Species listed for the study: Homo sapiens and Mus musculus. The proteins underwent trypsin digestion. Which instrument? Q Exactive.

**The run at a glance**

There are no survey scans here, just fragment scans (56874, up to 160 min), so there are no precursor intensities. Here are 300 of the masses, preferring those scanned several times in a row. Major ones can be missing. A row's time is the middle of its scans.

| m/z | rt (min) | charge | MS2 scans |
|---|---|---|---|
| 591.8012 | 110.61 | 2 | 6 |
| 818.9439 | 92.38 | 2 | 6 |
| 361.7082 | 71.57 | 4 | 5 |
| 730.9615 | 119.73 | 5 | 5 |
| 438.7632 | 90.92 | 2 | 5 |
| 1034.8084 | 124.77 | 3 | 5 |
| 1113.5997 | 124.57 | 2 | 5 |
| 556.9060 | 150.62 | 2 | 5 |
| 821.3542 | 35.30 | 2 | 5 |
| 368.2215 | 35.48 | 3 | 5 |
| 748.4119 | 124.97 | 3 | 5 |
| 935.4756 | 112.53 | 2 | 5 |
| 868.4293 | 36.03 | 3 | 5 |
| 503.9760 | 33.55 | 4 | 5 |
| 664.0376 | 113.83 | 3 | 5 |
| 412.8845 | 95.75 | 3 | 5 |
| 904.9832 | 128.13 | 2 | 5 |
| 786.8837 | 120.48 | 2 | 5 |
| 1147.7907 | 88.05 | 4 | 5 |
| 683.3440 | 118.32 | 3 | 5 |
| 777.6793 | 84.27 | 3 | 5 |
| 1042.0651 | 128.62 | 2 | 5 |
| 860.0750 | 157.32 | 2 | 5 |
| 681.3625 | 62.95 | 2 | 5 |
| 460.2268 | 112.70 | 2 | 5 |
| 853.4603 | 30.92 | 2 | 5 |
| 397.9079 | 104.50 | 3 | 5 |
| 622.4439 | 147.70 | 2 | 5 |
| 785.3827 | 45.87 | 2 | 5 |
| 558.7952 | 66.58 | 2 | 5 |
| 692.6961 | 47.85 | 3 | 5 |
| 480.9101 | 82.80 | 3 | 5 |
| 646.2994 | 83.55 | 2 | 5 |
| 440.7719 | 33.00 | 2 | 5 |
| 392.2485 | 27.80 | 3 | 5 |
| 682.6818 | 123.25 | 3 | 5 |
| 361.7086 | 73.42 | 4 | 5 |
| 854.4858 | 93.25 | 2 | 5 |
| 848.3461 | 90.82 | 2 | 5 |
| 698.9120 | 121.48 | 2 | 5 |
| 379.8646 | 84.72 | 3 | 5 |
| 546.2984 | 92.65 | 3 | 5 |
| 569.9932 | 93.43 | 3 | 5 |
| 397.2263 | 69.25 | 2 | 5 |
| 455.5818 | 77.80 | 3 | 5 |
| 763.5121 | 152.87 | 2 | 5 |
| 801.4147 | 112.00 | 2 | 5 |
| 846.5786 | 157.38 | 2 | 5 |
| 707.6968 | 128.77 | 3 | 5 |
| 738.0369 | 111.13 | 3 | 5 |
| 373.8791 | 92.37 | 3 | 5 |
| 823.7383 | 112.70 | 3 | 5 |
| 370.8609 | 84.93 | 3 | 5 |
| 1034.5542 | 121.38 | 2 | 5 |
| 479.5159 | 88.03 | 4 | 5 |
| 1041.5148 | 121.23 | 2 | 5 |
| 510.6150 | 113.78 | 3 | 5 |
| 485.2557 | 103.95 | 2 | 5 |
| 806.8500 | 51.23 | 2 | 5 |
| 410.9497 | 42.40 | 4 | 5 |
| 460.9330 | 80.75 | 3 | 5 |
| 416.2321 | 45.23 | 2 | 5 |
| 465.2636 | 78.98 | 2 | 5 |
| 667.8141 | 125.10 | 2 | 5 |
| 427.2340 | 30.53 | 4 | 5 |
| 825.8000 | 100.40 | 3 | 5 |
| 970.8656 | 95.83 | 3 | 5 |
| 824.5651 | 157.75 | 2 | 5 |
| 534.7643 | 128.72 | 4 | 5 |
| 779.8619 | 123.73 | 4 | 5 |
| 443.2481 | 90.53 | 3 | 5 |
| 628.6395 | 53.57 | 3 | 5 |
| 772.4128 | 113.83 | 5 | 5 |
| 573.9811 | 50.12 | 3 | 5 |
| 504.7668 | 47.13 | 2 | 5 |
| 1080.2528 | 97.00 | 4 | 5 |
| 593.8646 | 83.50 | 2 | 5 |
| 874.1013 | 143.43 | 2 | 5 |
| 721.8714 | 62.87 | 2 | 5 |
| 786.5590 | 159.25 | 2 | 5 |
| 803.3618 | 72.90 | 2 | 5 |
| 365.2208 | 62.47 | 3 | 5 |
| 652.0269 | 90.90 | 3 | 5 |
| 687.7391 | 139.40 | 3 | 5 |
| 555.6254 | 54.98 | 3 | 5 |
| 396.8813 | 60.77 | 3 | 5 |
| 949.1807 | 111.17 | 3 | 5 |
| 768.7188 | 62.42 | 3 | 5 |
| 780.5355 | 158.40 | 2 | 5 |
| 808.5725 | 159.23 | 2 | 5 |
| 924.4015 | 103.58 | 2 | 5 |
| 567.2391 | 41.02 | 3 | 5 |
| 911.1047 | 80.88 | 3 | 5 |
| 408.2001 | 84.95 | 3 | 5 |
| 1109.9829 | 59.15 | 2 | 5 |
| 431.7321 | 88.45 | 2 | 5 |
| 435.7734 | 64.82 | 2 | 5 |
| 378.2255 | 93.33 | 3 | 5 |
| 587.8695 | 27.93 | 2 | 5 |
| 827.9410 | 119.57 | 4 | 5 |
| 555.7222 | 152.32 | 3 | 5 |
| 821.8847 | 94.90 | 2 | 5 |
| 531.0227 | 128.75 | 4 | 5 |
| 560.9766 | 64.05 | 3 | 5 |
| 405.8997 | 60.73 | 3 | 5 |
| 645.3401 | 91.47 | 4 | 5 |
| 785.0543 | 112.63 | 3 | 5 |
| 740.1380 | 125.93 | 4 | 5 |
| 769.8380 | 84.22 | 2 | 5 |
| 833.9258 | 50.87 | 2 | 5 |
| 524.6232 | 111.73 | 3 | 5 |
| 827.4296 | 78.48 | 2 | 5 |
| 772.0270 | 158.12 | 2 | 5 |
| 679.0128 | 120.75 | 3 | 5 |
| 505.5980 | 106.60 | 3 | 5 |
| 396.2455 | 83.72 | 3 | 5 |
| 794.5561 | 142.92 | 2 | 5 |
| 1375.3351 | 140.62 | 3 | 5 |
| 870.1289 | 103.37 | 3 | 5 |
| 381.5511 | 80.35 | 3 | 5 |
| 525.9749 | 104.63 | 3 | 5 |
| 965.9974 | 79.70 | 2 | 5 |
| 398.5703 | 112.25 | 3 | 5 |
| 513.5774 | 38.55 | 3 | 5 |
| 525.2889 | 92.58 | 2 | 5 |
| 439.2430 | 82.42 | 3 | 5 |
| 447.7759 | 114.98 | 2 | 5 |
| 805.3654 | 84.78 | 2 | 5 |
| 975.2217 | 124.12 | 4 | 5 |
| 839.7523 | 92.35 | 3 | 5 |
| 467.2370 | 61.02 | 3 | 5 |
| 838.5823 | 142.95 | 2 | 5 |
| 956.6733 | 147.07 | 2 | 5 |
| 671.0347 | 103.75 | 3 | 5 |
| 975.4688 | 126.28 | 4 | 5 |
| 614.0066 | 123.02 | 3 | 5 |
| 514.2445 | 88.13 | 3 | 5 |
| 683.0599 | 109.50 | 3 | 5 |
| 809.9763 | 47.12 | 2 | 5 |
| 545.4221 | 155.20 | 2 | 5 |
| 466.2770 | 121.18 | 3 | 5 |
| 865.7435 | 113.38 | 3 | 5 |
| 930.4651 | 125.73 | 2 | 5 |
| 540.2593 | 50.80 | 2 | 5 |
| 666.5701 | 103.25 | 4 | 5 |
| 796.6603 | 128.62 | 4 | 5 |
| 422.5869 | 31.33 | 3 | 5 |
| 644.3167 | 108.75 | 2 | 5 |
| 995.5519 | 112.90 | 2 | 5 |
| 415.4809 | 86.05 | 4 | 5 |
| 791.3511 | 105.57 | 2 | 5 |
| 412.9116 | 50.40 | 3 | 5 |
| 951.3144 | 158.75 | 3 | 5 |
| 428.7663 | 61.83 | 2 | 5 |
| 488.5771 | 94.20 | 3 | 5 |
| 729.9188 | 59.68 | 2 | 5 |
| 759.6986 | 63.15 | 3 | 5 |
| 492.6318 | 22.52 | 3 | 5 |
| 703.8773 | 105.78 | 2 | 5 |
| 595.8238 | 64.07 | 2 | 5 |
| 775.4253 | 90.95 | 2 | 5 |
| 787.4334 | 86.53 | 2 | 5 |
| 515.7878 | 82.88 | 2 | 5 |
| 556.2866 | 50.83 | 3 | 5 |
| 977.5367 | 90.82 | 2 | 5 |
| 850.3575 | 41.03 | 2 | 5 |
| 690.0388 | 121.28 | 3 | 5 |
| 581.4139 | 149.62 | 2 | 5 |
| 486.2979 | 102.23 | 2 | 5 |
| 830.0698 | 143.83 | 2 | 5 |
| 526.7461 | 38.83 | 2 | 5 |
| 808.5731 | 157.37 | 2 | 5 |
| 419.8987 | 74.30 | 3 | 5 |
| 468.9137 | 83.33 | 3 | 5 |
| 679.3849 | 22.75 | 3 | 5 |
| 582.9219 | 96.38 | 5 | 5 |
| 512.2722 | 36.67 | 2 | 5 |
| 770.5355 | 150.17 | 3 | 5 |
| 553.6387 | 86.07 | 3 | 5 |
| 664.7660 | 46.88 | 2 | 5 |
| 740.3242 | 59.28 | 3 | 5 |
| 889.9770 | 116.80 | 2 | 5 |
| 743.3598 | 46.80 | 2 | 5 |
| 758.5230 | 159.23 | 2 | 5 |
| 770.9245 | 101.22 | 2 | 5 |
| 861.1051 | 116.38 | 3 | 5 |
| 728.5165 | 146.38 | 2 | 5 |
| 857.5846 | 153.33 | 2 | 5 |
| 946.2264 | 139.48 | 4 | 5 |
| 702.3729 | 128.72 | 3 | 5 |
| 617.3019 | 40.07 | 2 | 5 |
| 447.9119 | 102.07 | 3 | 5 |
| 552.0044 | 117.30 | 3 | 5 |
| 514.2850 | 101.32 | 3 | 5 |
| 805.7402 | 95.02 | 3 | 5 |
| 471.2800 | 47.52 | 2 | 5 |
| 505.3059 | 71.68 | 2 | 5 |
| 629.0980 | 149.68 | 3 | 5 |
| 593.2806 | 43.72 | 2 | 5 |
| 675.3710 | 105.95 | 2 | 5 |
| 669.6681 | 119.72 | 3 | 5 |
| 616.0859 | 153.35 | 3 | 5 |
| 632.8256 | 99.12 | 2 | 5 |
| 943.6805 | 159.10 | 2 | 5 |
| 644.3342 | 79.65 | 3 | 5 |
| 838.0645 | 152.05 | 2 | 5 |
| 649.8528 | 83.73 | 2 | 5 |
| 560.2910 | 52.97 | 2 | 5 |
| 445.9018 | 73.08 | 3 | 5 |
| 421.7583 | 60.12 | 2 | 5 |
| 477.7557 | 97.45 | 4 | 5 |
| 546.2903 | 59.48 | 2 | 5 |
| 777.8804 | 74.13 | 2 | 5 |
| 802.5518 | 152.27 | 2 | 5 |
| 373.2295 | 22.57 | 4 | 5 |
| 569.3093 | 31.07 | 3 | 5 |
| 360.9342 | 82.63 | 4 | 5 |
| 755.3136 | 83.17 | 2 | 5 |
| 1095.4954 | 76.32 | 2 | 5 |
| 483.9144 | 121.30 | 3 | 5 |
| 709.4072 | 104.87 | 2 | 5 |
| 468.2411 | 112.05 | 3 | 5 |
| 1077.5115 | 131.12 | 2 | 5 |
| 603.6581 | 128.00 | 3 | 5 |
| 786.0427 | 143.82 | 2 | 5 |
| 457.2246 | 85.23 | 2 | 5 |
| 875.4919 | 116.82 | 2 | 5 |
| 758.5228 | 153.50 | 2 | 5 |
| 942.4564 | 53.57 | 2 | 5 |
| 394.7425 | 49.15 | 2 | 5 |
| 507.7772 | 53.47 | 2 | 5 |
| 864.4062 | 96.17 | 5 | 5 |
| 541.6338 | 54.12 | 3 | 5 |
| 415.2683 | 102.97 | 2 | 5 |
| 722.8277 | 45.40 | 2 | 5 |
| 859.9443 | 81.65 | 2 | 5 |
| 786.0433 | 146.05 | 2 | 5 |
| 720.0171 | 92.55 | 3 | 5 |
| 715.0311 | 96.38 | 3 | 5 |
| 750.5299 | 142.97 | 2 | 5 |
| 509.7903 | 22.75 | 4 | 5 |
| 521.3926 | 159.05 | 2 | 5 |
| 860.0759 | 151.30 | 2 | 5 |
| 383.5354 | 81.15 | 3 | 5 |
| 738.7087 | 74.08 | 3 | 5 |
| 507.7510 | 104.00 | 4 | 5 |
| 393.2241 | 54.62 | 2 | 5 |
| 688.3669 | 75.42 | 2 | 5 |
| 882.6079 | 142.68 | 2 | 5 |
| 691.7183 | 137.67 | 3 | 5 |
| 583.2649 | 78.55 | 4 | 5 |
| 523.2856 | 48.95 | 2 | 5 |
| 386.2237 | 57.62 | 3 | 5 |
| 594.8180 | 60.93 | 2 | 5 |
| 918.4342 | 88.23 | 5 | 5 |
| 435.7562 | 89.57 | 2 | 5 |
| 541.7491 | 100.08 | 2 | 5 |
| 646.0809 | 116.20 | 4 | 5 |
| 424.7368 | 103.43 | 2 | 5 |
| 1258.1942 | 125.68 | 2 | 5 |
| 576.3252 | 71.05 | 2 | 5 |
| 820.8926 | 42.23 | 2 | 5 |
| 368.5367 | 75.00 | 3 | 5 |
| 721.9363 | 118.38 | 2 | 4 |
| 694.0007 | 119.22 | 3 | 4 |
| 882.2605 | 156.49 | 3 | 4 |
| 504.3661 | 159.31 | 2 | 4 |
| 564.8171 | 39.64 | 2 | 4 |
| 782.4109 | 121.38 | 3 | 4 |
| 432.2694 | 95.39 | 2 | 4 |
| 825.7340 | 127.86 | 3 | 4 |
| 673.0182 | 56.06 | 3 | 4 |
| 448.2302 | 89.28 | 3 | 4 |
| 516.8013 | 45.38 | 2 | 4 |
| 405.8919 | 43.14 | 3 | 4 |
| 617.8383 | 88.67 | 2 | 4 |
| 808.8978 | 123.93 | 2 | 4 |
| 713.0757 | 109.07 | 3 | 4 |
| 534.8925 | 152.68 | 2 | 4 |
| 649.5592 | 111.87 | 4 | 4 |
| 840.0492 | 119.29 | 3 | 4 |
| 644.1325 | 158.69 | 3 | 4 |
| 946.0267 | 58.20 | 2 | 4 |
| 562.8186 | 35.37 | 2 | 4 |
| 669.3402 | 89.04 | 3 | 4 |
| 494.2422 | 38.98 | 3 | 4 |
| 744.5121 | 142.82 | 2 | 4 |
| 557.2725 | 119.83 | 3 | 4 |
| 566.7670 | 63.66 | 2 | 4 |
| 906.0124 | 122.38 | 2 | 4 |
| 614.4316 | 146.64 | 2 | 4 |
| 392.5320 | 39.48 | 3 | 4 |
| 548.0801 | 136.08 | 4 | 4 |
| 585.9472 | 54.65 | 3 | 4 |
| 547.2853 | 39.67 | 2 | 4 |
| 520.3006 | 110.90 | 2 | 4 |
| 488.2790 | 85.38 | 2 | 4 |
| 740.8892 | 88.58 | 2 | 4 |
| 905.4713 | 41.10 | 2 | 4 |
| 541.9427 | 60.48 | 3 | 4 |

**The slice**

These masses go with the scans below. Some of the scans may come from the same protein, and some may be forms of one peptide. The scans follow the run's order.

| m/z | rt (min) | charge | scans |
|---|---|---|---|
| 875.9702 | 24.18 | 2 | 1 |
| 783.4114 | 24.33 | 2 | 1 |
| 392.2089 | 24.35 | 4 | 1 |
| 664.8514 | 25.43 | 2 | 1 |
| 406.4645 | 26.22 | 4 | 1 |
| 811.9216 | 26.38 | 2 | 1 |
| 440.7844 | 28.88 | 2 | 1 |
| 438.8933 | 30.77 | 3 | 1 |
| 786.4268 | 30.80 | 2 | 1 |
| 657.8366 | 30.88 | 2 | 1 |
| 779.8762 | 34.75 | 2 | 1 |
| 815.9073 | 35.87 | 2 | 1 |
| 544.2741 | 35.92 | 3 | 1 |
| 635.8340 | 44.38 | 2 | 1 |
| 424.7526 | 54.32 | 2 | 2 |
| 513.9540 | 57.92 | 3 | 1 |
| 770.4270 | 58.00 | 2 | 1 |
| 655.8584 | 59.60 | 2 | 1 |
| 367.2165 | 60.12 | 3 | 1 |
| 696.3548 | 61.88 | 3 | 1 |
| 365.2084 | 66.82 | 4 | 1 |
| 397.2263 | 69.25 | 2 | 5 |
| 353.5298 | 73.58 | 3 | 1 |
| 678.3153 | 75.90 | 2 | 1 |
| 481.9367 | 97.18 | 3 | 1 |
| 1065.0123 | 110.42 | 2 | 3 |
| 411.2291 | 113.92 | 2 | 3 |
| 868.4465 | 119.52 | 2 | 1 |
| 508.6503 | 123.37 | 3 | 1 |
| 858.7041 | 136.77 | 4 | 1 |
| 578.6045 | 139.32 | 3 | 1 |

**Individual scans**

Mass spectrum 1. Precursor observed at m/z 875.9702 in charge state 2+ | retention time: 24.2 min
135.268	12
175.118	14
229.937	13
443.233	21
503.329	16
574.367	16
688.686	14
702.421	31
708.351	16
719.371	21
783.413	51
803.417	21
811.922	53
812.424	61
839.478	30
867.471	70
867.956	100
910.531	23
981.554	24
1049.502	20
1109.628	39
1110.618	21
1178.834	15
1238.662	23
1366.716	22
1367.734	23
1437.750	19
Peptide call: GKAQQEQAAHQASLRK
Confidence in the match: 0.98
Explained peaks:
503.329 y4+
574.367 y5+
702.421 y6+
783.413 y14++
839.478 y7+
867.471 prec-NH3++
910.531 y8+
981.554 y9+
1049.502 b10+
1109.628 y10+
1238.662 y11+
1366.716 y12+

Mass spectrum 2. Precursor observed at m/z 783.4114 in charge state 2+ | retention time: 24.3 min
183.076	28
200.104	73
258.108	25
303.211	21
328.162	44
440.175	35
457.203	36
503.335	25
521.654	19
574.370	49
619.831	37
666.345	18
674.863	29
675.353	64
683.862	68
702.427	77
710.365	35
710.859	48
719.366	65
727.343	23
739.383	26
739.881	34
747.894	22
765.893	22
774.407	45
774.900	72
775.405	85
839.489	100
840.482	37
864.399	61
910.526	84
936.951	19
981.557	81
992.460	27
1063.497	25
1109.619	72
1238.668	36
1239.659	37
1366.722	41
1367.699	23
Against scan 1, this peptide measures about 185.12 Da lighter. Recurring here: that scan's y5+, y6+, y7+, y8+, y9+, y10+, y11+ and y12+. Moved by the same mass: scan 1's b10+ to 864.399 (b8+ here).
Peptide call: AQQEQAAHQASLRK
Confidence in the match: 0.99
Explained peaks:
183.076 b2-NH3+
200.104 b2+
258.108 int QE
303.211 y2+
328.162 b3+
440.175 b4-NH3+
457.203 b4+
503.335 y4+
574.370 y5+
619.831 y11++
674.863 y12-H2O++
675.353 y12-NH3++
683.862 y12++
702.427 y6+
710.365 b13++
727.343 b7+
739.383 y13-NH3++
739.881 y13-NH3++ M+1
747.894 y13++
774.407 prec-H2O++
774.900 prec-NH3++
775.405 prec-NH3++ M+1
839.489 y7+
864.399 b8+
910.526 y8+
981.557 y9+
992.460 b9+
1063.497 b10+
1109.619 y10+
1238.668 y11+
1366.722 y12+

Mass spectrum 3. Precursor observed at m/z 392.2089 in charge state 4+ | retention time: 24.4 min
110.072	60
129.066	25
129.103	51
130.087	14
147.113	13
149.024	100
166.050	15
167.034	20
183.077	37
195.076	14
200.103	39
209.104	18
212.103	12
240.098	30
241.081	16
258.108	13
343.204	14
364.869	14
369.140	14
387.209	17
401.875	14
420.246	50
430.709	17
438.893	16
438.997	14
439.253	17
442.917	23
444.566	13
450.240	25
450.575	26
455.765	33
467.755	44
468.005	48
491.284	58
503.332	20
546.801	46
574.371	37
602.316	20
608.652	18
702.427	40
Same neutral mass as scan 2, at another charge and at about the same time. Shared peaks include that scan's b2+, y4+, y5+ and y6+.
Peptide call: AQQEQAAHQASLRK
Confidence in the match: 0.99
Explained peaks:
110.072 immonium H
129.103 y1-H2O+
130.087 y1-NH3+
147.113 y1+
183.077 b2-NH3+
200.103 b2+
209.104 int AH
240.098 int QE-H2O
258.108 int QE
343.204 y6-NH3++
420.246 y7++
455.765 y8++
491.284 y9++
503.332 y4+
546.801 y10-NH3++
574.371 y5+
702.427 y6+

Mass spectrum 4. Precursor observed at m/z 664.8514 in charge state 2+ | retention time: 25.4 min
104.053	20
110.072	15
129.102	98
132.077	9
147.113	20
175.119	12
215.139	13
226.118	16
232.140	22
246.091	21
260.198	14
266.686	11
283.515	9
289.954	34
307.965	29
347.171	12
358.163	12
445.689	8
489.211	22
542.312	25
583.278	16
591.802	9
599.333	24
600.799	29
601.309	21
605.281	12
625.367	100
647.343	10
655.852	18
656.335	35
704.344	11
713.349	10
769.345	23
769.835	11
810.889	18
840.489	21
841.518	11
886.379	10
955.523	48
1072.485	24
Peptide call: MNKDSKPPGNLK
Confidence in the match: 0.99
Explained peaks:
104.053 immonium M
129.102 y1-H2O+
147.113 y1+
246.091 b2+
260.198 y2+
489.211 b4+
542.312 y10++
591.802 b11++
599.333 y11++
625.367 y6+
655.852 prec-H2O++
656.335 prec-NH3++
704.344 b6+
840.489 y8+
955.523 y9+

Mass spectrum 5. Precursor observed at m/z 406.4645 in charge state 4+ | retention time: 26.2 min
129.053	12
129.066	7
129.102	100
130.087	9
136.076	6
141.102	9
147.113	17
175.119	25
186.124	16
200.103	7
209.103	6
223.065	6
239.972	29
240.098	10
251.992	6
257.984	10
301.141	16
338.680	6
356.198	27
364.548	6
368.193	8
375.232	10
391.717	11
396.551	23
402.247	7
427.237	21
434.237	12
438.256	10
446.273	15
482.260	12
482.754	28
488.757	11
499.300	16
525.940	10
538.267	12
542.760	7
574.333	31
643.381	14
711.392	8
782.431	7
Against scan 1, this peptide measures about 128.10 Da lighter. Shifted by that mass: that scan's y4+ to 375.232 (y3+ here), y5+ to 446.273 (y4+ here), y6+ to 574.333 (y5+ here), y7+ to 711.392 (y6+ here), y8+ to 782.431 (y7+ here).
Peptide call: GKAQQEQAAHQASLR
Confidence in the match: 0.99
Explained peaks:
175.119 y1+
186.124 b2+
356.198 y6++
368.193 b4-NH3+
375.232 y3+
391.717 y7++
427.237 y8++
446.273 y4+
482.260 y9-H2O++
482.754 y9-NH3++
574.333 y5+
711.392 y6+
782.431 y7+

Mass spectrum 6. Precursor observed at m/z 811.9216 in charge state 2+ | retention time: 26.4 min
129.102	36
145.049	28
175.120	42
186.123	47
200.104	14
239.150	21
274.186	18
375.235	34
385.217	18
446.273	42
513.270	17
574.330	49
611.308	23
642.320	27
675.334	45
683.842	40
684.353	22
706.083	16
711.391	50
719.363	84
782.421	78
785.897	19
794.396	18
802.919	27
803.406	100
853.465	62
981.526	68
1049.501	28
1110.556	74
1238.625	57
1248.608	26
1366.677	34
The same neutral mass as scan 5, in a different charge state and at about the same time. The peaks in common include that scan's b2+, y1+, y3+, y4+, y5+, y6+ and y7+.
Peptide call: GKAQQEQAAHQASLR
Confidence in the match: 0.99
Explained peaks:
175.120 y1+
186.123 b2+
200.104 int AQ
239.150 b3-H2O+
375.235 y3+
385.217 b4+
446.273 y4+
513.270 b5+
574.330 y5+
611.308 y11-NH3++
642.320 b6+
675.334 y12-NH3++
683.842 y12++
711.391 y6+
719.363 y13++
782.421 y7+
802.919 prec-H2O++
803.406 prec-NH3++
853.465 y8+
981.526 y9+
1049.501 b10+
1110.556 y10+
1238.625 y11+
1248.608 b12+
1366.677 y12+

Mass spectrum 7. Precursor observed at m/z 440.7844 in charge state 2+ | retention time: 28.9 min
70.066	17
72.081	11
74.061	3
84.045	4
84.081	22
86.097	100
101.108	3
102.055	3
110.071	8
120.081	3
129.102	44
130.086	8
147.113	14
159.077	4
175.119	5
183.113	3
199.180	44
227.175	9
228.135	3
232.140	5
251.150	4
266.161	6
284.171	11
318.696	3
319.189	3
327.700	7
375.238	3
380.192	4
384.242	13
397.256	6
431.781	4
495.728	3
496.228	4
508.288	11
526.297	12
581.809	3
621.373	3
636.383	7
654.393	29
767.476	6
Peptide call: LLKELHK
Confidence in the match: 0.99
Explained peaks:
84.045 immonium E-H2O
84.081 immonium K-NH3
86.097 immonium L/I
101.108 immonium K
102.055 immonium E
110.071 immonium H
129.102 y1-H2O+
130.086 y1-NH3+
147.113 y1+
199.180 a2+
227.175 b2+
251.150 int LH
266.161 y2-H2O+
284.171 y2+
318.696 y5-H2O++
319.189 y5-NH3++
327.700 y5++
375.238 y6-H2O++
380.192 int ELH
384.242 y6++
397.256 y3+
431.781 prec-H2O++
508.288 y4-H2O+
526.297 y4+
636.383 y5-H2O+
654.393 y5+
767.476 y6+

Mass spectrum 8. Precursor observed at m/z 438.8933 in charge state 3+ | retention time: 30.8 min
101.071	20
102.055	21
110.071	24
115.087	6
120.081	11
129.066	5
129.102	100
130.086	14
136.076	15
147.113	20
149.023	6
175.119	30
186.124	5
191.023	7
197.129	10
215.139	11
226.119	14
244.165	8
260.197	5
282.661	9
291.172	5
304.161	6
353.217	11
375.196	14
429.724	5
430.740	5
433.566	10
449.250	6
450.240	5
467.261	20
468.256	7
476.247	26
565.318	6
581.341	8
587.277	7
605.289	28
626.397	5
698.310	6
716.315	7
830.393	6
Peptide call: ELKNPQETAER
Confidence in the match: 0.99
Explained peaks:
101.071 immonium Q
102.055 a1+
175.119 y1+
215.139 a2+
282.661 b5-H2O++
304.161 y2+
353.217 b3-H2O+
375.196 y3+
467.261 b4-H2O+
468.256 int KNPQ
476.247 y4+
587.277 y5-H2O+
605.289 y5+
716.315 y6-NH3+
830.393 y7+

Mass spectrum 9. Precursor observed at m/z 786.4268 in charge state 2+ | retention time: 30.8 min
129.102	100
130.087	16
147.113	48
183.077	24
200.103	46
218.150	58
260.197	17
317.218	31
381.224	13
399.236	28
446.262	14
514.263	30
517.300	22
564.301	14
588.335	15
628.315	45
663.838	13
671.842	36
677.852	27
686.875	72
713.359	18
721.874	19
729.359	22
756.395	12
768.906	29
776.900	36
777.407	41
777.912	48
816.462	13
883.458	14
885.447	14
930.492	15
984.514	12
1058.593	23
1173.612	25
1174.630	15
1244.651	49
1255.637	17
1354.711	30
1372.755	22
Peptide call: AQKADKNEVAAEVAK
Confidence in the match: 0.99
Explained peaks:
129.102 y1-H2O+
130.087 y1-NH3+
147.113 y1+
183.077 b2-NH3+
200.103 b2+
218.150 y2+
317.218 y3+
381.224 b4-H2O+
399.236 b4+
446.262 y4+
514.263 b5+
517.300 y5+
588.335 y6+
628.315 b12++
677.852 b13++
686.875 y13++
756.395 b7+
777.912 prec-NH3++
885.447 b8+
930.492 y9+
984.514 b9+
1058.593 y10+
1173.612 y11+
1244.651 y12+
1255.637 b12+
1354.711 b13+
1372.755 y13+

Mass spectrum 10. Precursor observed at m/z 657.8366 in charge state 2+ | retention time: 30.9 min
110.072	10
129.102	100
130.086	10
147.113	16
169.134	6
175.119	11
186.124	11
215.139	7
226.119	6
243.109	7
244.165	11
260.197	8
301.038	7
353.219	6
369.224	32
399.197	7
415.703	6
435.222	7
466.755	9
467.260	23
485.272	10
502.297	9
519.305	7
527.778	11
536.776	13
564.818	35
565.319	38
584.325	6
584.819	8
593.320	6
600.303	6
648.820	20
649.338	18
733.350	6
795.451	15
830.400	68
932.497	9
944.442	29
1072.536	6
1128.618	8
Peptide call: ELKNPQETAER
Confidence in the match: 0.99
Explained peaks:
175.119 y1+
215.139 a2+
353.219 b3-H2O+
415.703 y7++
467.260 b4-H2O+
485.272 b4+
536.776 y9++
593.320 y10++
733.350 y6+
830.400 y7+
944.442 y8+
1072.536 y9+

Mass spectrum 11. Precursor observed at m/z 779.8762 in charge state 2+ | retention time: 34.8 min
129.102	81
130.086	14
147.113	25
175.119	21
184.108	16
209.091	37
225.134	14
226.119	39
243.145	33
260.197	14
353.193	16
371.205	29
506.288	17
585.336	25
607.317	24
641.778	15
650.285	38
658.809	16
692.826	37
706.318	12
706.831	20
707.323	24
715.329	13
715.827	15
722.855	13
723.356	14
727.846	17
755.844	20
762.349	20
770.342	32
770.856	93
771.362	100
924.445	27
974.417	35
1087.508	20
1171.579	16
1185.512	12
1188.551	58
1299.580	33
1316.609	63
Peptide call: NKQTYSTEPNNLK plus a sodium ion in place of a proton (+21.982 Da), site not determined
Confidence in the match: 0.90
Explained peaks:
129.102 y1-H2O+
130.086 y1-NH3+
147.113 y1+
225.134 b2-H2O+
226.119 b2-NH3+
243.145 b2+
260.197 y2+
353.193 b3-H2O+
371.205 b3+
585.336 y5+
641.778 b11-NH3++
650.285 b11++
658.809 y11++
706.831 b12++
722.855 y12++
723.356 y12++ M+1
771.362 prec-NH3++
924.445 y8+
974.417 b8+
1087.508 y9+
1185.512 b10+
1188.551 y10+
1316.609 y11+

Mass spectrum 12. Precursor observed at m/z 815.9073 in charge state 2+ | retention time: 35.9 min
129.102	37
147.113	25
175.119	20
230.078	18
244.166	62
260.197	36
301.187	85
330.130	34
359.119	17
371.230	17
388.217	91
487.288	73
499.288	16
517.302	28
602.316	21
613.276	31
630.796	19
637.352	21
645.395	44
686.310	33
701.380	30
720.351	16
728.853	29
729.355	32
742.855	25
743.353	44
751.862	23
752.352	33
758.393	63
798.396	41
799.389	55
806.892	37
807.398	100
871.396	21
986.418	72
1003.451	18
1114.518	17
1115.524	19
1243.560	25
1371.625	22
Peptide call: DNELRENDKEQLK
Confidence in the match: 0.99
Explained peaks:
129.102 y1-H2O+
147.113 y1+
230.078 b2+
260.197 y2+
359.119 b3+
371.230 y3-NH3+
499.288 y4-H2O+
517.302 y4+
613.276 b10-H2O++
645.395 y5+
686.310 b11++
701.380 y11++
742.855 b12++
743.353 b12++ M+1
758.393 y12++
806.892 prec-H2O++
807.398 prec-NH3++
871.396 b7+
986.418 b8+
1114.518 b9+
1115.524 b9+ M+1
1243.560 b10+
1371.625 b11+

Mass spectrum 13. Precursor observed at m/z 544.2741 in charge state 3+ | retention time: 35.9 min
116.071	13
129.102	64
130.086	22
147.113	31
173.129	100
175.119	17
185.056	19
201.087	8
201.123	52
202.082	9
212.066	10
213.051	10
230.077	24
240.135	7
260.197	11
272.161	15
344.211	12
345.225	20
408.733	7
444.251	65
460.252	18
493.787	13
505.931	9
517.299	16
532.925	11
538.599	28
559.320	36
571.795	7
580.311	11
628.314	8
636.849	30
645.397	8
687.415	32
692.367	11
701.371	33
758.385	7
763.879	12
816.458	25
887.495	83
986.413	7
Same neutral mass as scan 12, in a different charge state and at about the same time. Shared peaks include scan 12's b2+, b8+, y1+, y2+, y4+, y5+, y11++ and y12++.
Peptide call: DNELRENDKEQLK
Confidence in the match: 0.99
Explained peaks:
129.102 y1-H2O+
130.086 y1-NH3+
147.113 y1+
202.082 a2+
212.066 b2-H2O+
213.051 b2-NH3+
230.077 b2+
260.197 y2+
505.931 y12+++
517.299 y4+
538.599 prec-NH3+++
571.795 y9-NH3++
580.311 y9++
628.314 b5+
636.849 y10++
645.397 y5+
692.367 y11-H2O++
701.371 y11++
758.385 y12++
986.413 b8+
Likely co-fragmented peptide: TVAEKVDAVR [z=2] - y1+ 175.119, b2+ 201.123, b3+ 272.161, y3+ 345.225, y4+ 460.252, y5+ 559.320, y6+ 687.415, y7+ 816.458, y8+ 887.495

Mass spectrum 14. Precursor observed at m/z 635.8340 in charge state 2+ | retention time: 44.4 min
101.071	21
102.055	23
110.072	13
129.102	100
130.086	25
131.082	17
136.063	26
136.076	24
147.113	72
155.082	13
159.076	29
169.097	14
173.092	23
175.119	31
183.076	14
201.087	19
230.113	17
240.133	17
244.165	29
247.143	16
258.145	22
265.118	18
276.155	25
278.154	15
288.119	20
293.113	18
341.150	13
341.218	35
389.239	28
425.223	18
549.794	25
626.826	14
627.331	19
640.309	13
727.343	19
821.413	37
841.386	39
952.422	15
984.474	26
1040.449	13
Peptide call: (pyro)-QQTANKVEIEK
Confidence in the match: 0.90
Explained peaks:
101.071 immonium Q
102.055 immonium E
129.102 y1-H2O+
130.086 y1-NH3+
147.113 y1+
258.145 y2-H2O+
276.155 y2+
341.150 b3+
389.239 y3+
626.826 prec-H2O++
627.331 prec-NH3++

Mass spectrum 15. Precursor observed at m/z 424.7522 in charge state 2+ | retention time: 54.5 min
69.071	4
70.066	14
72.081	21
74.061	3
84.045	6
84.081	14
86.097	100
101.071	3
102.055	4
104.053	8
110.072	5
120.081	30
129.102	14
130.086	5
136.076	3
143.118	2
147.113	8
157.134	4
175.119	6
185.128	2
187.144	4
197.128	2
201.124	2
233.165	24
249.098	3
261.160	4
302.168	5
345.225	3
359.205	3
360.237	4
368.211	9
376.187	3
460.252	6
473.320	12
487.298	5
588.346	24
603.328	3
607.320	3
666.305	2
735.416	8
Peptide call: IFDLGRK
Confidence in the match: 0.99
Explained peaks:
84.081 immonium K-NH3
86.097 immonium L/I
120.081 immonium F
129.102 y1-H2O+
130.086 y1-NH3+
147.113 y1+
233.165 a2+
261.160 b2+
359.205 y6-H2O++
360.237 y3+
368.211 y6++
376.187 b3+
473.320 y4+
588.346 y5+
735.416 y6+

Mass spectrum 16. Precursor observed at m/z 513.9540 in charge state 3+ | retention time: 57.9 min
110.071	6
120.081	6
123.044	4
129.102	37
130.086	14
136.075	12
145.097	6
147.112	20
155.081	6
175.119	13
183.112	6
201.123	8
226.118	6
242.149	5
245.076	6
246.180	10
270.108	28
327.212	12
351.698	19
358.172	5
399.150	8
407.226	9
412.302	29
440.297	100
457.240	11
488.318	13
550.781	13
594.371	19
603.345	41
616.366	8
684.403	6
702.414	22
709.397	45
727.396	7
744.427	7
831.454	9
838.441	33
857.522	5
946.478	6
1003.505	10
Peptide call: RLGLPGDEVDNKVK
Confidence in the match: 0.99
Explained peaks:
129.102 y1-H2O+
130.086 y1-NH3+
147.112 y1+
155.081 int PG
245.076 int DE
246.180 y2+
270.108 int PGD
327.212 b3+
358.172 int DNK
399.150 int PGDE
407.226 y7-H2O++
412.302 a4+
440.297 b4+
457.240 int VDNK
488.318 y4+
550.781 y10++
594.371 b6+
603.345 y5+
684.403 y6-H2O+
702.414 y6+
709.397 b7+
831.454 y7+
838.441 b8+
946.478 y8+
1003.505 y9+

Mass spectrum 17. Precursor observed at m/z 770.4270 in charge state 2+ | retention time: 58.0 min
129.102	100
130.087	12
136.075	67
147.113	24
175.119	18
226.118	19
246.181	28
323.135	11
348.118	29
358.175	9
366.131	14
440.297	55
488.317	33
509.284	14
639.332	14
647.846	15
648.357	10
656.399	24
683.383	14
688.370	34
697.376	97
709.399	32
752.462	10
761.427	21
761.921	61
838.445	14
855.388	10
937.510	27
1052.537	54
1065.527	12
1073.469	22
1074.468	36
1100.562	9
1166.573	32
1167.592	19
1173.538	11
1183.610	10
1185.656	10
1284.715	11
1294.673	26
Same neutral mass as scan 16, at another charge and at about the same time. The peaks in common include scan 16's b4+, b7+, b8+, y1+, y2+ and y4+.
Peptide call: RLGLPGDEVDNKVK
Confidence in the match: 0.99
Explained peaks:
129.102 y1-H2O+
130.087 y1-NH3+
147.113 y1+
246.181 y2+
358.175 int DNK
440.297 b4+
488.317 y4+
639.332 b12-NH3++
647.846 b12++
688.370 b13-H2O++
697.376 b13++
709.399 b7+
761.427 prec-H2O++
761.921 prec-NH3++
838.445 b8+
937.510 b9+
1052.537 b10+
1100.562 y10+
1166.573 b11+
1294.673 b12+

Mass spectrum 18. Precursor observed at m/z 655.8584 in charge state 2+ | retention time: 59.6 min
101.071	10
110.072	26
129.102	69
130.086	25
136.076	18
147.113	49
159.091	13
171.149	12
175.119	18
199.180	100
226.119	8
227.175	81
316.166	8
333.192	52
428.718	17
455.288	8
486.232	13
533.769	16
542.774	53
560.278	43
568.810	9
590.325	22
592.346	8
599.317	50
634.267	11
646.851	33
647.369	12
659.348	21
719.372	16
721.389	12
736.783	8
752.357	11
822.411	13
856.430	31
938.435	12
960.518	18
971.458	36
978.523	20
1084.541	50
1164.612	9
Peptide call: ILLDHEKEWK
Confidence in the match: 0.50
Alternative assignments: IILDHEKEWK (0.50)
Mass alone cannot separate the I and L versions.
Explained peaks for the first candidate:
110.072 immonium H
129.102 y1-H2O+
130.086 y1-NH3+
147.113 y1+
159.091 immonium W
199.180 a2+
227.175 b2+
316.166 y2-NH3+
333.192 y2+
428.718 y6++
455.288 b4+
486.232 y7++
533.769 y8-H2O++
542.774 y8++
590.325 y4+
592.346 b5+
599.317 y9++
646.851 prec-H2O++
719.372 y5+
721.389 b6+
856.430 y6+
960.518 b8-H2O+
971.458 y7+
978.523 b8+
1084.541 y8+
1164.612 b9+

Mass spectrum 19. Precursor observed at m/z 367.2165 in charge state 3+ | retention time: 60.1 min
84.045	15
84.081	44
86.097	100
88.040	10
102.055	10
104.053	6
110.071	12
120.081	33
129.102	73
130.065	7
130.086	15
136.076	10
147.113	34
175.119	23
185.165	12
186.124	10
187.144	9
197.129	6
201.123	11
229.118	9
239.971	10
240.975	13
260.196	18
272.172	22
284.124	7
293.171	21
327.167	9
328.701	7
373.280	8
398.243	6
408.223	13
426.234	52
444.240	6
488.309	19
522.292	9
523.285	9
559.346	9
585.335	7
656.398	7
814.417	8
Peptide call: ESKVPADLLK
Confidence in the match: 0.99
Explained peaks:
84.045 immonium E-H2O
84.081 immonium K-NH3
86.097 immonium L/I
88.040 immonium D
102.055 a1+
129.102 y1-H2O+
130.086 y1-NH3+
147.113 y1+
187.144 y3++
197.129 int VP
201.123 int DL-CO
229.118 int DL
260.196 y2+
284.124 int PAD
327.167 b3-H2O+
328.701 y6++
373.280 y3+
426.234 b4-H2O+
444.240 b4+
488.309 y4+
523.285 b5-H2O+
559.346 y5+
656.398 y6+

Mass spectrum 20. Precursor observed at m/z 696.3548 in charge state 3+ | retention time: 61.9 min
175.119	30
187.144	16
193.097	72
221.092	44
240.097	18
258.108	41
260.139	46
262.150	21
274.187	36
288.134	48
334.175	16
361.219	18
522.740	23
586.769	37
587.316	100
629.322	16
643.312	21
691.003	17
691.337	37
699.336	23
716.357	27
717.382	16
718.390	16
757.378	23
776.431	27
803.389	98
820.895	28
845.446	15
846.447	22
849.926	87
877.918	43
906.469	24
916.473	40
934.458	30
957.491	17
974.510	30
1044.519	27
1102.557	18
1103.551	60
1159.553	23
Peptide call: SSTLGQEERPPEPPPGPPSK
Confidence in the match: 0.60
Explained peaks:
258.108 b3-H2O+
757.378 y14++
776.431 y8+
849.926 y16++
906.469 y17++
Likely co-fragmented peptide: GYLNKDTHDQLSEPSEVR [z=3] - y1+ 175.119, b2+ 221.092, y2+ 274.187, b3+ 334.175, y5+ 587.316, b6+ 691.337, y6+ 716.357, y7+ 803.389, y8+ 916.473, y10+ 1159.553

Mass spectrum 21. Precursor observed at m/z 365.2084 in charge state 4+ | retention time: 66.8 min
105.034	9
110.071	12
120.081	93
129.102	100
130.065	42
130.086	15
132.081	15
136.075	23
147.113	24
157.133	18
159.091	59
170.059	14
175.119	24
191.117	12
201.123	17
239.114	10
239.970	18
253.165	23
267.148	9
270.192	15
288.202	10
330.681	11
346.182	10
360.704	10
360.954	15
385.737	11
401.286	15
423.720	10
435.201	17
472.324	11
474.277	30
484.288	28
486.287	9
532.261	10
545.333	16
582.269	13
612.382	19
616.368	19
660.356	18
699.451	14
Peptide call: KLEQLDWTVGLR
Confidence in the match: 0.90
Explained peaks:
159.091 immonium W
175.119 y1+
270.192 y2-H2O+
288.202 y2+
360.704 prec-H2O++++
360.954 prec-NH3++++
423.720 y7++
545.333 y5+
612.382 b5+

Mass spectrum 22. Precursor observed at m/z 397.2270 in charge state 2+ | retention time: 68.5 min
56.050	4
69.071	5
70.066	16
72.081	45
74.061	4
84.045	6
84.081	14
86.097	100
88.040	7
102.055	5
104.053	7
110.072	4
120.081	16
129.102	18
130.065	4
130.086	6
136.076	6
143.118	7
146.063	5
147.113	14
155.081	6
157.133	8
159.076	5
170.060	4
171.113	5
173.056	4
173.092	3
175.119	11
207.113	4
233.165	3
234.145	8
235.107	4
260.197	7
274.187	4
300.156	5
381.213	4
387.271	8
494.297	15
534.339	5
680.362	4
Peptide call: IGELFSK
Confidence in the match: 0.99
Explained peaks:
84.045 immonium E-H2O
84.081 immonium K-NH3
86.097 immonium L/I
102.055 immonium E
120.081 immonium F
129.102 y1-H2O+
130.086 y1-NH3+
143.118 a2+
147.113 y1+
171.113 b2+
207.113 int FS-CO
234.145 y2+
235.107 int FS
300.156 b3+
381.213 y3+
494.297 y4+
680.362 y6+

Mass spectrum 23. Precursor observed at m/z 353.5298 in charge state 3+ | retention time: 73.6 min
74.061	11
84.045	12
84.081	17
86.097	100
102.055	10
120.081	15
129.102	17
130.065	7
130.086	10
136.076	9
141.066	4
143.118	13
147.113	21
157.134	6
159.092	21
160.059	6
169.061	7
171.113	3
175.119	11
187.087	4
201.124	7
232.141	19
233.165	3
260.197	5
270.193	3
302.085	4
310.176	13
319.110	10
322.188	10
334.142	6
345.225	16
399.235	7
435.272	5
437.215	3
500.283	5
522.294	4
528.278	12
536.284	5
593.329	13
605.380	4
Peptide call: RLEEWLGR
Confidence in the match: 0.99
Explained peaks:
84.045 immonium E-H2O
86.097 immonium L/I
102.055 immonium E
143.118 int LG-CO
159.092 immonium W
171.113 int LG
175.119 y1+
232.141 y2+
270.193 b2+
345.225 y3+
399.235 b3+
500.283 a4+
528.278 b4+

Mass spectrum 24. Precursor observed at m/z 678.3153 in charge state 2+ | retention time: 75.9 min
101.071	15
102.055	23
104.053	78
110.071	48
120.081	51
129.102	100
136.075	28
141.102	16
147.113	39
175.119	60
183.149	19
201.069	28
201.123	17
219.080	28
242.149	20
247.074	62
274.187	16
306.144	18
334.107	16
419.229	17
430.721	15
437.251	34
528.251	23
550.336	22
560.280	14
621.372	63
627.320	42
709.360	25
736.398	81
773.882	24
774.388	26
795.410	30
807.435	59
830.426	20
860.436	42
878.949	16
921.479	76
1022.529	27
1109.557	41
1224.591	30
Peptide call: MDSTNADALYVR
Confidence in the match: 0.99
Explained peaks:
104.053 immonium M
136.075 immonium Y
175.119 y1+
219.080 a2+
247.074 b2+
274.187 y2+
334.107 b3+
437.251 y3+
550.336 y4+
621.372 y5+
736.398 y6+
807.435 y7+
921.479 y8+
1022.529 y9+
1109.557 y10+
1224.591 y11+
Likely co-fragmented peptide: NRQEVPAFTEPDTTAEVK [z=3] - y1+ 147.113, b4+ 528.251, b5+ 627.320, b7+ 795.410, y8+ 860.436

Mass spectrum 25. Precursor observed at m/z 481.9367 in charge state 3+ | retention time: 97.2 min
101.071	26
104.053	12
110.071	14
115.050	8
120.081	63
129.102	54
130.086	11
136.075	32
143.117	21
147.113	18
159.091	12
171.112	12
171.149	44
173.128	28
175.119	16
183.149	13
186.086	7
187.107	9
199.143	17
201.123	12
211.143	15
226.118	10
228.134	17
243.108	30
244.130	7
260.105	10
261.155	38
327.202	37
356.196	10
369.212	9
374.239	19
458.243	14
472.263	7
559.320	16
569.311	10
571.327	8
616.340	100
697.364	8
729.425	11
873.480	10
Peptide call: VVQMLGSLGGQINK
Confidence in the match: 0.99
Explained peaks:
101.071 immonium Q
104.053 immonium M
115.050 int GG
129.102 y1-H2O+
130.086 y1-NH3+
143.117 int LG-CO
147.113 y1+
171.112 int LG
171.149 a2+
173.128 int SL-CO
186.086 int GQ
199.143 b2+
201.123 int SL
228.134 int VQ
243.108 int GGQ
244.130 y2-NH3+
260.105 int QM
261.155 y2+
327.202 b3+
374.239 y3+
458.243 b4+
559.320 y5+
571.327 b5+
616.340 y6+
697.364 b7-H2O+
729.425 y7+
873.480 y9+

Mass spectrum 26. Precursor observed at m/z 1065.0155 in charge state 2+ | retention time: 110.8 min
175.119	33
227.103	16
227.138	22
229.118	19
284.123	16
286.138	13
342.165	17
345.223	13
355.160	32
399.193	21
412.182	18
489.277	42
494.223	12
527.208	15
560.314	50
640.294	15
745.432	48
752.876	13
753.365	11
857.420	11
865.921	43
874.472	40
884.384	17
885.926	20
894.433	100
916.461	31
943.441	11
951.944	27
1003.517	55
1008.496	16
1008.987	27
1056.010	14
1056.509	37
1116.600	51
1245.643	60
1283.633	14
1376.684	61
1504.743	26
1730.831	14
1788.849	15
Peptide call: (ac)-ALDGPEQMELEEGKAGSGLR
Confidence in the match: 0.99
Explained peaks:
175.119 y1+
227.103 int PE
227.138 b2+
229.118 int LD
284.123 int GPE
286.138 int LDG
342.165 b3+
345.223 y3+
355.160 int PEQ
399.193 b4+
412.182 int GPEQ
489.277 y5+
560.314 y6+
745.432 y8+
752.876 y14++
865.921 y16++
874.472 y9+
884.384 b8+
885.926 y17-NH3++
894.433 y17++
943.441 y18-NH3++
951.944 y18++
1003.517 y10+
1008.496 y19++
1056.010 prec-H2O++
1056.509 prec-NH3++
1116.600 y11+
1245.643 y12+
1376.684 y13+
1504.743 y14+
1730.831 y16+

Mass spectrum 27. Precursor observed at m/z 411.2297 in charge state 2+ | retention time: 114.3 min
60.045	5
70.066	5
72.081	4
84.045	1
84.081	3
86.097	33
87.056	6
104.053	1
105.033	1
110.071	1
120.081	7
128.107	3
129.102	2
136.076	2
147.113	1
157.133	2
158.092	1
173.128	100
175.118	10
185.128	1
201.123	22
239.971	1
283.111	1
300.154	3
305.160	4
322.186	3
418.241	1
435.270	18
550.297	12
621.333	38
Peptide call: SLADLFR
Confidence in the match: 0.99
Explained peaks:
60.045 a1+
86.097 immonium L/I
120.081 immonium F
157.133 int LA-CO
158.092 y1-NH3+
173.128 a2+
175.118 y1+
185.128 int LA
201.123 b2+
300.154 int LAD
305.160 y2-NH3+
322.186 y2+
418.241 y3-NH3+
435.270 y3+
550.297 y4+
621.333 y5+

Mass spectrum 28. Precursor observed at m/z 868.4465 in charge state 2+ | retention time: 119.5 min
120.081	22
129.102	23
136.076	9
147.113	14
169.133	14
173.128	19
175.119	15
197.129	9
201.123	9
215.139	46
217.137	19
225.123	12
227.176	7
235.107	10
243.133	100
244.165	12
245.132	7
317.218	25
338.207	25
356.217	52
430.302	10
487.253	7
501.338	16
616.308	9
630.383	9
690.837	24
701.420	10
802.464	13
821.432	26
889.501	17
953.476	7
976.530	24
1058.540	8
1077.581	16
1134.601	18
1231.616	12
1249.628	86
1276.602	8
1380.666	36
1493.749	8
Peptide call: ELLMN(deam)GTSSTAEAIGLK
Confidence in the match: 0.99
Explained peaks:
129.102 y1-H2O+
147.113 y1+
215.139 a2+
217.137 int LM-CO
225.123 b2-H2O+
227.176 int LL
243.133 b2+
245.132 int LM
317.218 y3+
338.207 b3-H2O+
356.217 b3+
430.302 y4+
487.253 b4+
501.338 y5+
616.308 y13-H2O++
630.383 y6+
690.837 y14++
701.420 y7+
802.464 y8+
889.501 y9+
976.530 y10+
1077.581 y11+
1134.601 y12+
1231.616 y13-H2O+
1249.628 y13+
1380.666 y14+
1493.749 y15+

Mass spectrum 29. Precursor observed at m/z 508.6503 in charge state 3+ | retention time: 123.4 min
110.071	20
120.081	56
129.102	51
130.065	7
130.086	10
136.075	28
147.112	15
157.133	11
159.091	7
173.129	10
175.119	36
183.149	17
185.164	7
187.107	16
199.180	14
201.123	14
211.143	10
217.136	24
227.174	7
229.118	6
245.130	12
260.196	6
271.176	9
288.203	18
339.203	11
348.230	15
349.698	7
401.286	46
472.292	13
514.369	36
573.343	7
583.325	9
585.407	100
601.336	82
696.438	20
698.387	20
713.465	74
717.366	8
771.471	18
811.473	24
Peptide call: KLMVEPLQAILIR
Confidence in the match: 0.99
Explained peaks:
175.119 y1+
183.149 int PL-CO
199.180 int IL-CO
201.123 int VE-CO
211.143 int PL
217.136 int LM-CO
227.174 int IL
229.118 int VE
245.130 int LM
271.176 y2-NH3+
288.203 y2+
339.203 int PLQ
349.698 b6++
401.286 y3+
472.292 b4+
514.369 y4+
573.343 a5+
583.325 b5-H2O+
585.407 y5+
601.336 b5+
696.438 y6-NH3+
698.387 b6+
713.465 y6+
811.473 b7+

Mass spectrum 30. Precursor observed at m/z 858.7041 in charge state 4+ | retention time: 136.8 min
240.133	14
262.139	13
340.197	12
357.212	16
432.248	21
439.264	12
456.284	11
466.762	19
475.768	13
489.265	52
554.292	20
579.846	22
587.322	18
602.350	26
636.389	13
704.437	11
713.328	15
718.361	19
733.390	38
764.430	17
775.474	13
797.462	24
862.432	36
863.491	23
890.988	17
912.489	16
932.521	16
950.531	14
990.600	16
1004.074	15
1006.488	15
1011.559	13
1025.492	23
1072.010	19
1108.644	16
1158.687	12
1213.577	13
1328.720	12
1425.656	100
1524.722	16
Peptide call: ILPNKVDPLVSLMMVEKVPDSTYEMIGGLDK
Confidence in the match: 0.90
Explained peaks:
262.139 y2+
340.197 int PNK
357.212 y3-H2O+
432.248 y4+
439.264 b8++
456.284 int VEKV
489.265 y5+
554.292 int PNKVD
579.846 b11-H2O++
602.350 y6+
636.389 b12-H2O++
713.328 y13++
733.390 y7+
862.432 y8+
990.600 b9+
1004.074 b18++
1006.488 y18++
1025.492 y9+
1072.010 y19++
1158.687 b11-H2O+
1213.577 y11+
1425.656 y13+
1524.722 y14+

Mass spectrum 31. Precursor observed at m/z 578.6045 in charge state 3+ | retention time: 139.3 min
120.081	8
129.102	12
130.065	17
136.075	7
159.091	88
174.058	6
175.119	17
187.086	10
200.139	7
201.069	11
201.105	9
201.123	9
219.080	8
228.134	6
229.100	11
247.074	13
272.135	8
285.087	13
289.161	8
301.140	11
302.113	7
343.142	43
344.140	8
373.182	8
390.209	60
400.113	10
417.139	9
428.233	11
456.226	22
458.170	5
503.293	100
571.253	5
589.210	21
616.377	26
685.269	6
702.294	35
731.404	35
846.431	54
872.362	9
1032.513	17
Peptide call: MDPMNIWDDIITNR
Confidence in the match: 0.99
Explained peaks:
159.091 immonium W
175.119 y1+
200.139 int NI-CO
201.105 int PM-CO
219.080 a2+
228.134 int NI
229.100 int PM
247.074 b2+
272.135 y2-NH3+
289.161 y2+
302.113 int WD
343.142 int PMN
373.182 y3-NH3+
390.209 y3+
417.139 int WDD
456.226 int PMNI
458.170 int DPMN
503.293 y4+
589.210 b5+
616.377 y5+
685.269 b6-NH3+
702.294 b6+
731.404 y6+
846.431 y7+
1032.513 y8+

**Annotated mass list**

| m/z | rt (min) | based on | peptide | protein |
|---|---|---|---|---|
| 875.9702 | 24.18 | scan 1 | GKAQQEQAAHQASLRK | TACC2 |
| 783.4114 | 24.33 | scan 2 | AQQEQAAHQASLRK | TACC2 |
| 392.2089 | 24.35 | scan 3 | AQQEQAAHQASLRK | TACC2 |
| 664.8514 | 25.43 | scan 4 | MNKDSKPPGNLK | PRKDC |
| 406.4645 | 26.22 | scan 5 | GKAQQEQAAHQASLR | TACC2 |
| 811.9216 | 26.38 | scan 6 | GKAQQEQAAHQASLR | TACC2 |
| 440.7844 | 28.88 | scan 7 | LLKELHK | PRKDC |
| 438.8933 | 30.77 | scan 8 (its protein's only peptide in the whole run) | ELKNPQETAER | RARS2 (rests on one peptide) |
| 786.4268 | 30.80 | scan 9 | AQKADKNEVAAEVAK | MARS1 |
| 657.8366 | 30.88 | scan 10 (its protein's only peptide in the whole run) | ELKNPQETAER | RARS2 (rests on one peptide) |
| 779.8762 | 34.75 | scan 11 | NKQTYSTEPNNLK with a sodium ion in place of a proton (+21.982 Da); the site is not settled | RPL28 |
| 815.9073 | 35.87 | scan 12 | DNELRENDKEQLK | PIK3CA |
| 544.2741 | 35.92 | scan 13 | DNELRENDKEQLK | PIK3CA |
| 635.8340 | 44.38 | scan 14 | (pyro)-QQTANKVEIEK | RABGAP1 |
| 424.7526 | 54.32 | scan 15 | IFDLGRK | RPL10 (or a close relative) |
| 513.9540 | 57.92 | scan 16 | RLGLPGDEVDNKVK | PRKDC |
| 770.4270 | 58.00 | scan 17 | RLGLPGDEVDNKVK | PRKDC |
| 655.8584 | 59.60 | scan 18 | ILLDHEKEWK (I or L uncertain) | RARS1 |
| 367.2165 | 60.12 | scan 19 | ESKVPADLLK | PRKDC |
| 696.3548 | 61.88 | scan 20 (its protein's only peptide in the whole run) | SSTLGQEERPPEPPPGPPSK (uncertain) | ARAP3, if the peptide is right (rests on one peptide) |
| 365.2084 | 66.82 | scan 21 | KLEQLDWTVGLR | GEMIN4 |
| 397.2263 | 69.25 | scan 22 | IGELFSK | PRKDC |
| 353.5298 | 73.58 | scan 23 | RLEEWLGR | MARS1 |
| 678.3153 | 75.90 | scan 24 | MDSTNADALYVR | DNAJC7 |
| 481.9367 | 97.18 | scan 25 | VVQMLGSLGGQINK | PRKDC |
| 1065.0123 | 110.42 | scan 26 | (ac)-ALDGPEQMELEEGKAGSGLR | PSMC5 |
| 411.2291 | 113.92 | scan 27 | SLADLFR | TACC2 |
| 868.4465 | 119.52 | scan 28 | ELLMN(deam)GTSSTAEAIGLK | STAU2 |
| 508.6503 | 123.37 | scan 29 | KLMVEPLQAILIR | CUL2 |
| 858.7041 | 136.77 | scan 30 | ILPNKVDPLVSLMMVEKVPDSTYEMIGGLDK | PSMC5 |
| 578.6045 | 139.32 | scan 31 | MDPMNIWDDIITNR | PRKDC |

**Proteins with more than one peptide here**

- Scans 1, 2, 3, 5, 6 and 27: 4 peptides of Transforming acidic coiled-coil-containing protein 2 (TACC2, O95359). These scans cover residues 2831-2837 and 2897-2912 of its 2948 residues.
- Scans 4, 7, 16, 17, 19, 22, 25 and 31: 7 peptides of DNA-dependent protein kinase catalytic subunit (PRKDC, P78527). These scans cover residues 149-155, 855-868, 2704-2717, 3173-3186, 3258-3264, 3670-3681 and 3875-3884 of its 4128 residues.
- Scans 9 and 23: 2 peptides of Methionine--tRNA ligase, cytoplasmic (MARS1, P56192). These scans cover residues 460-467 and 861-875 of its 900 residues.
- Scans 26 and 30: 2 peptides of 26S proteasome regulatory subunit 8 (PSMC5, P62195). These scans cover residues 2-21 and 126-156 of its 406 residues.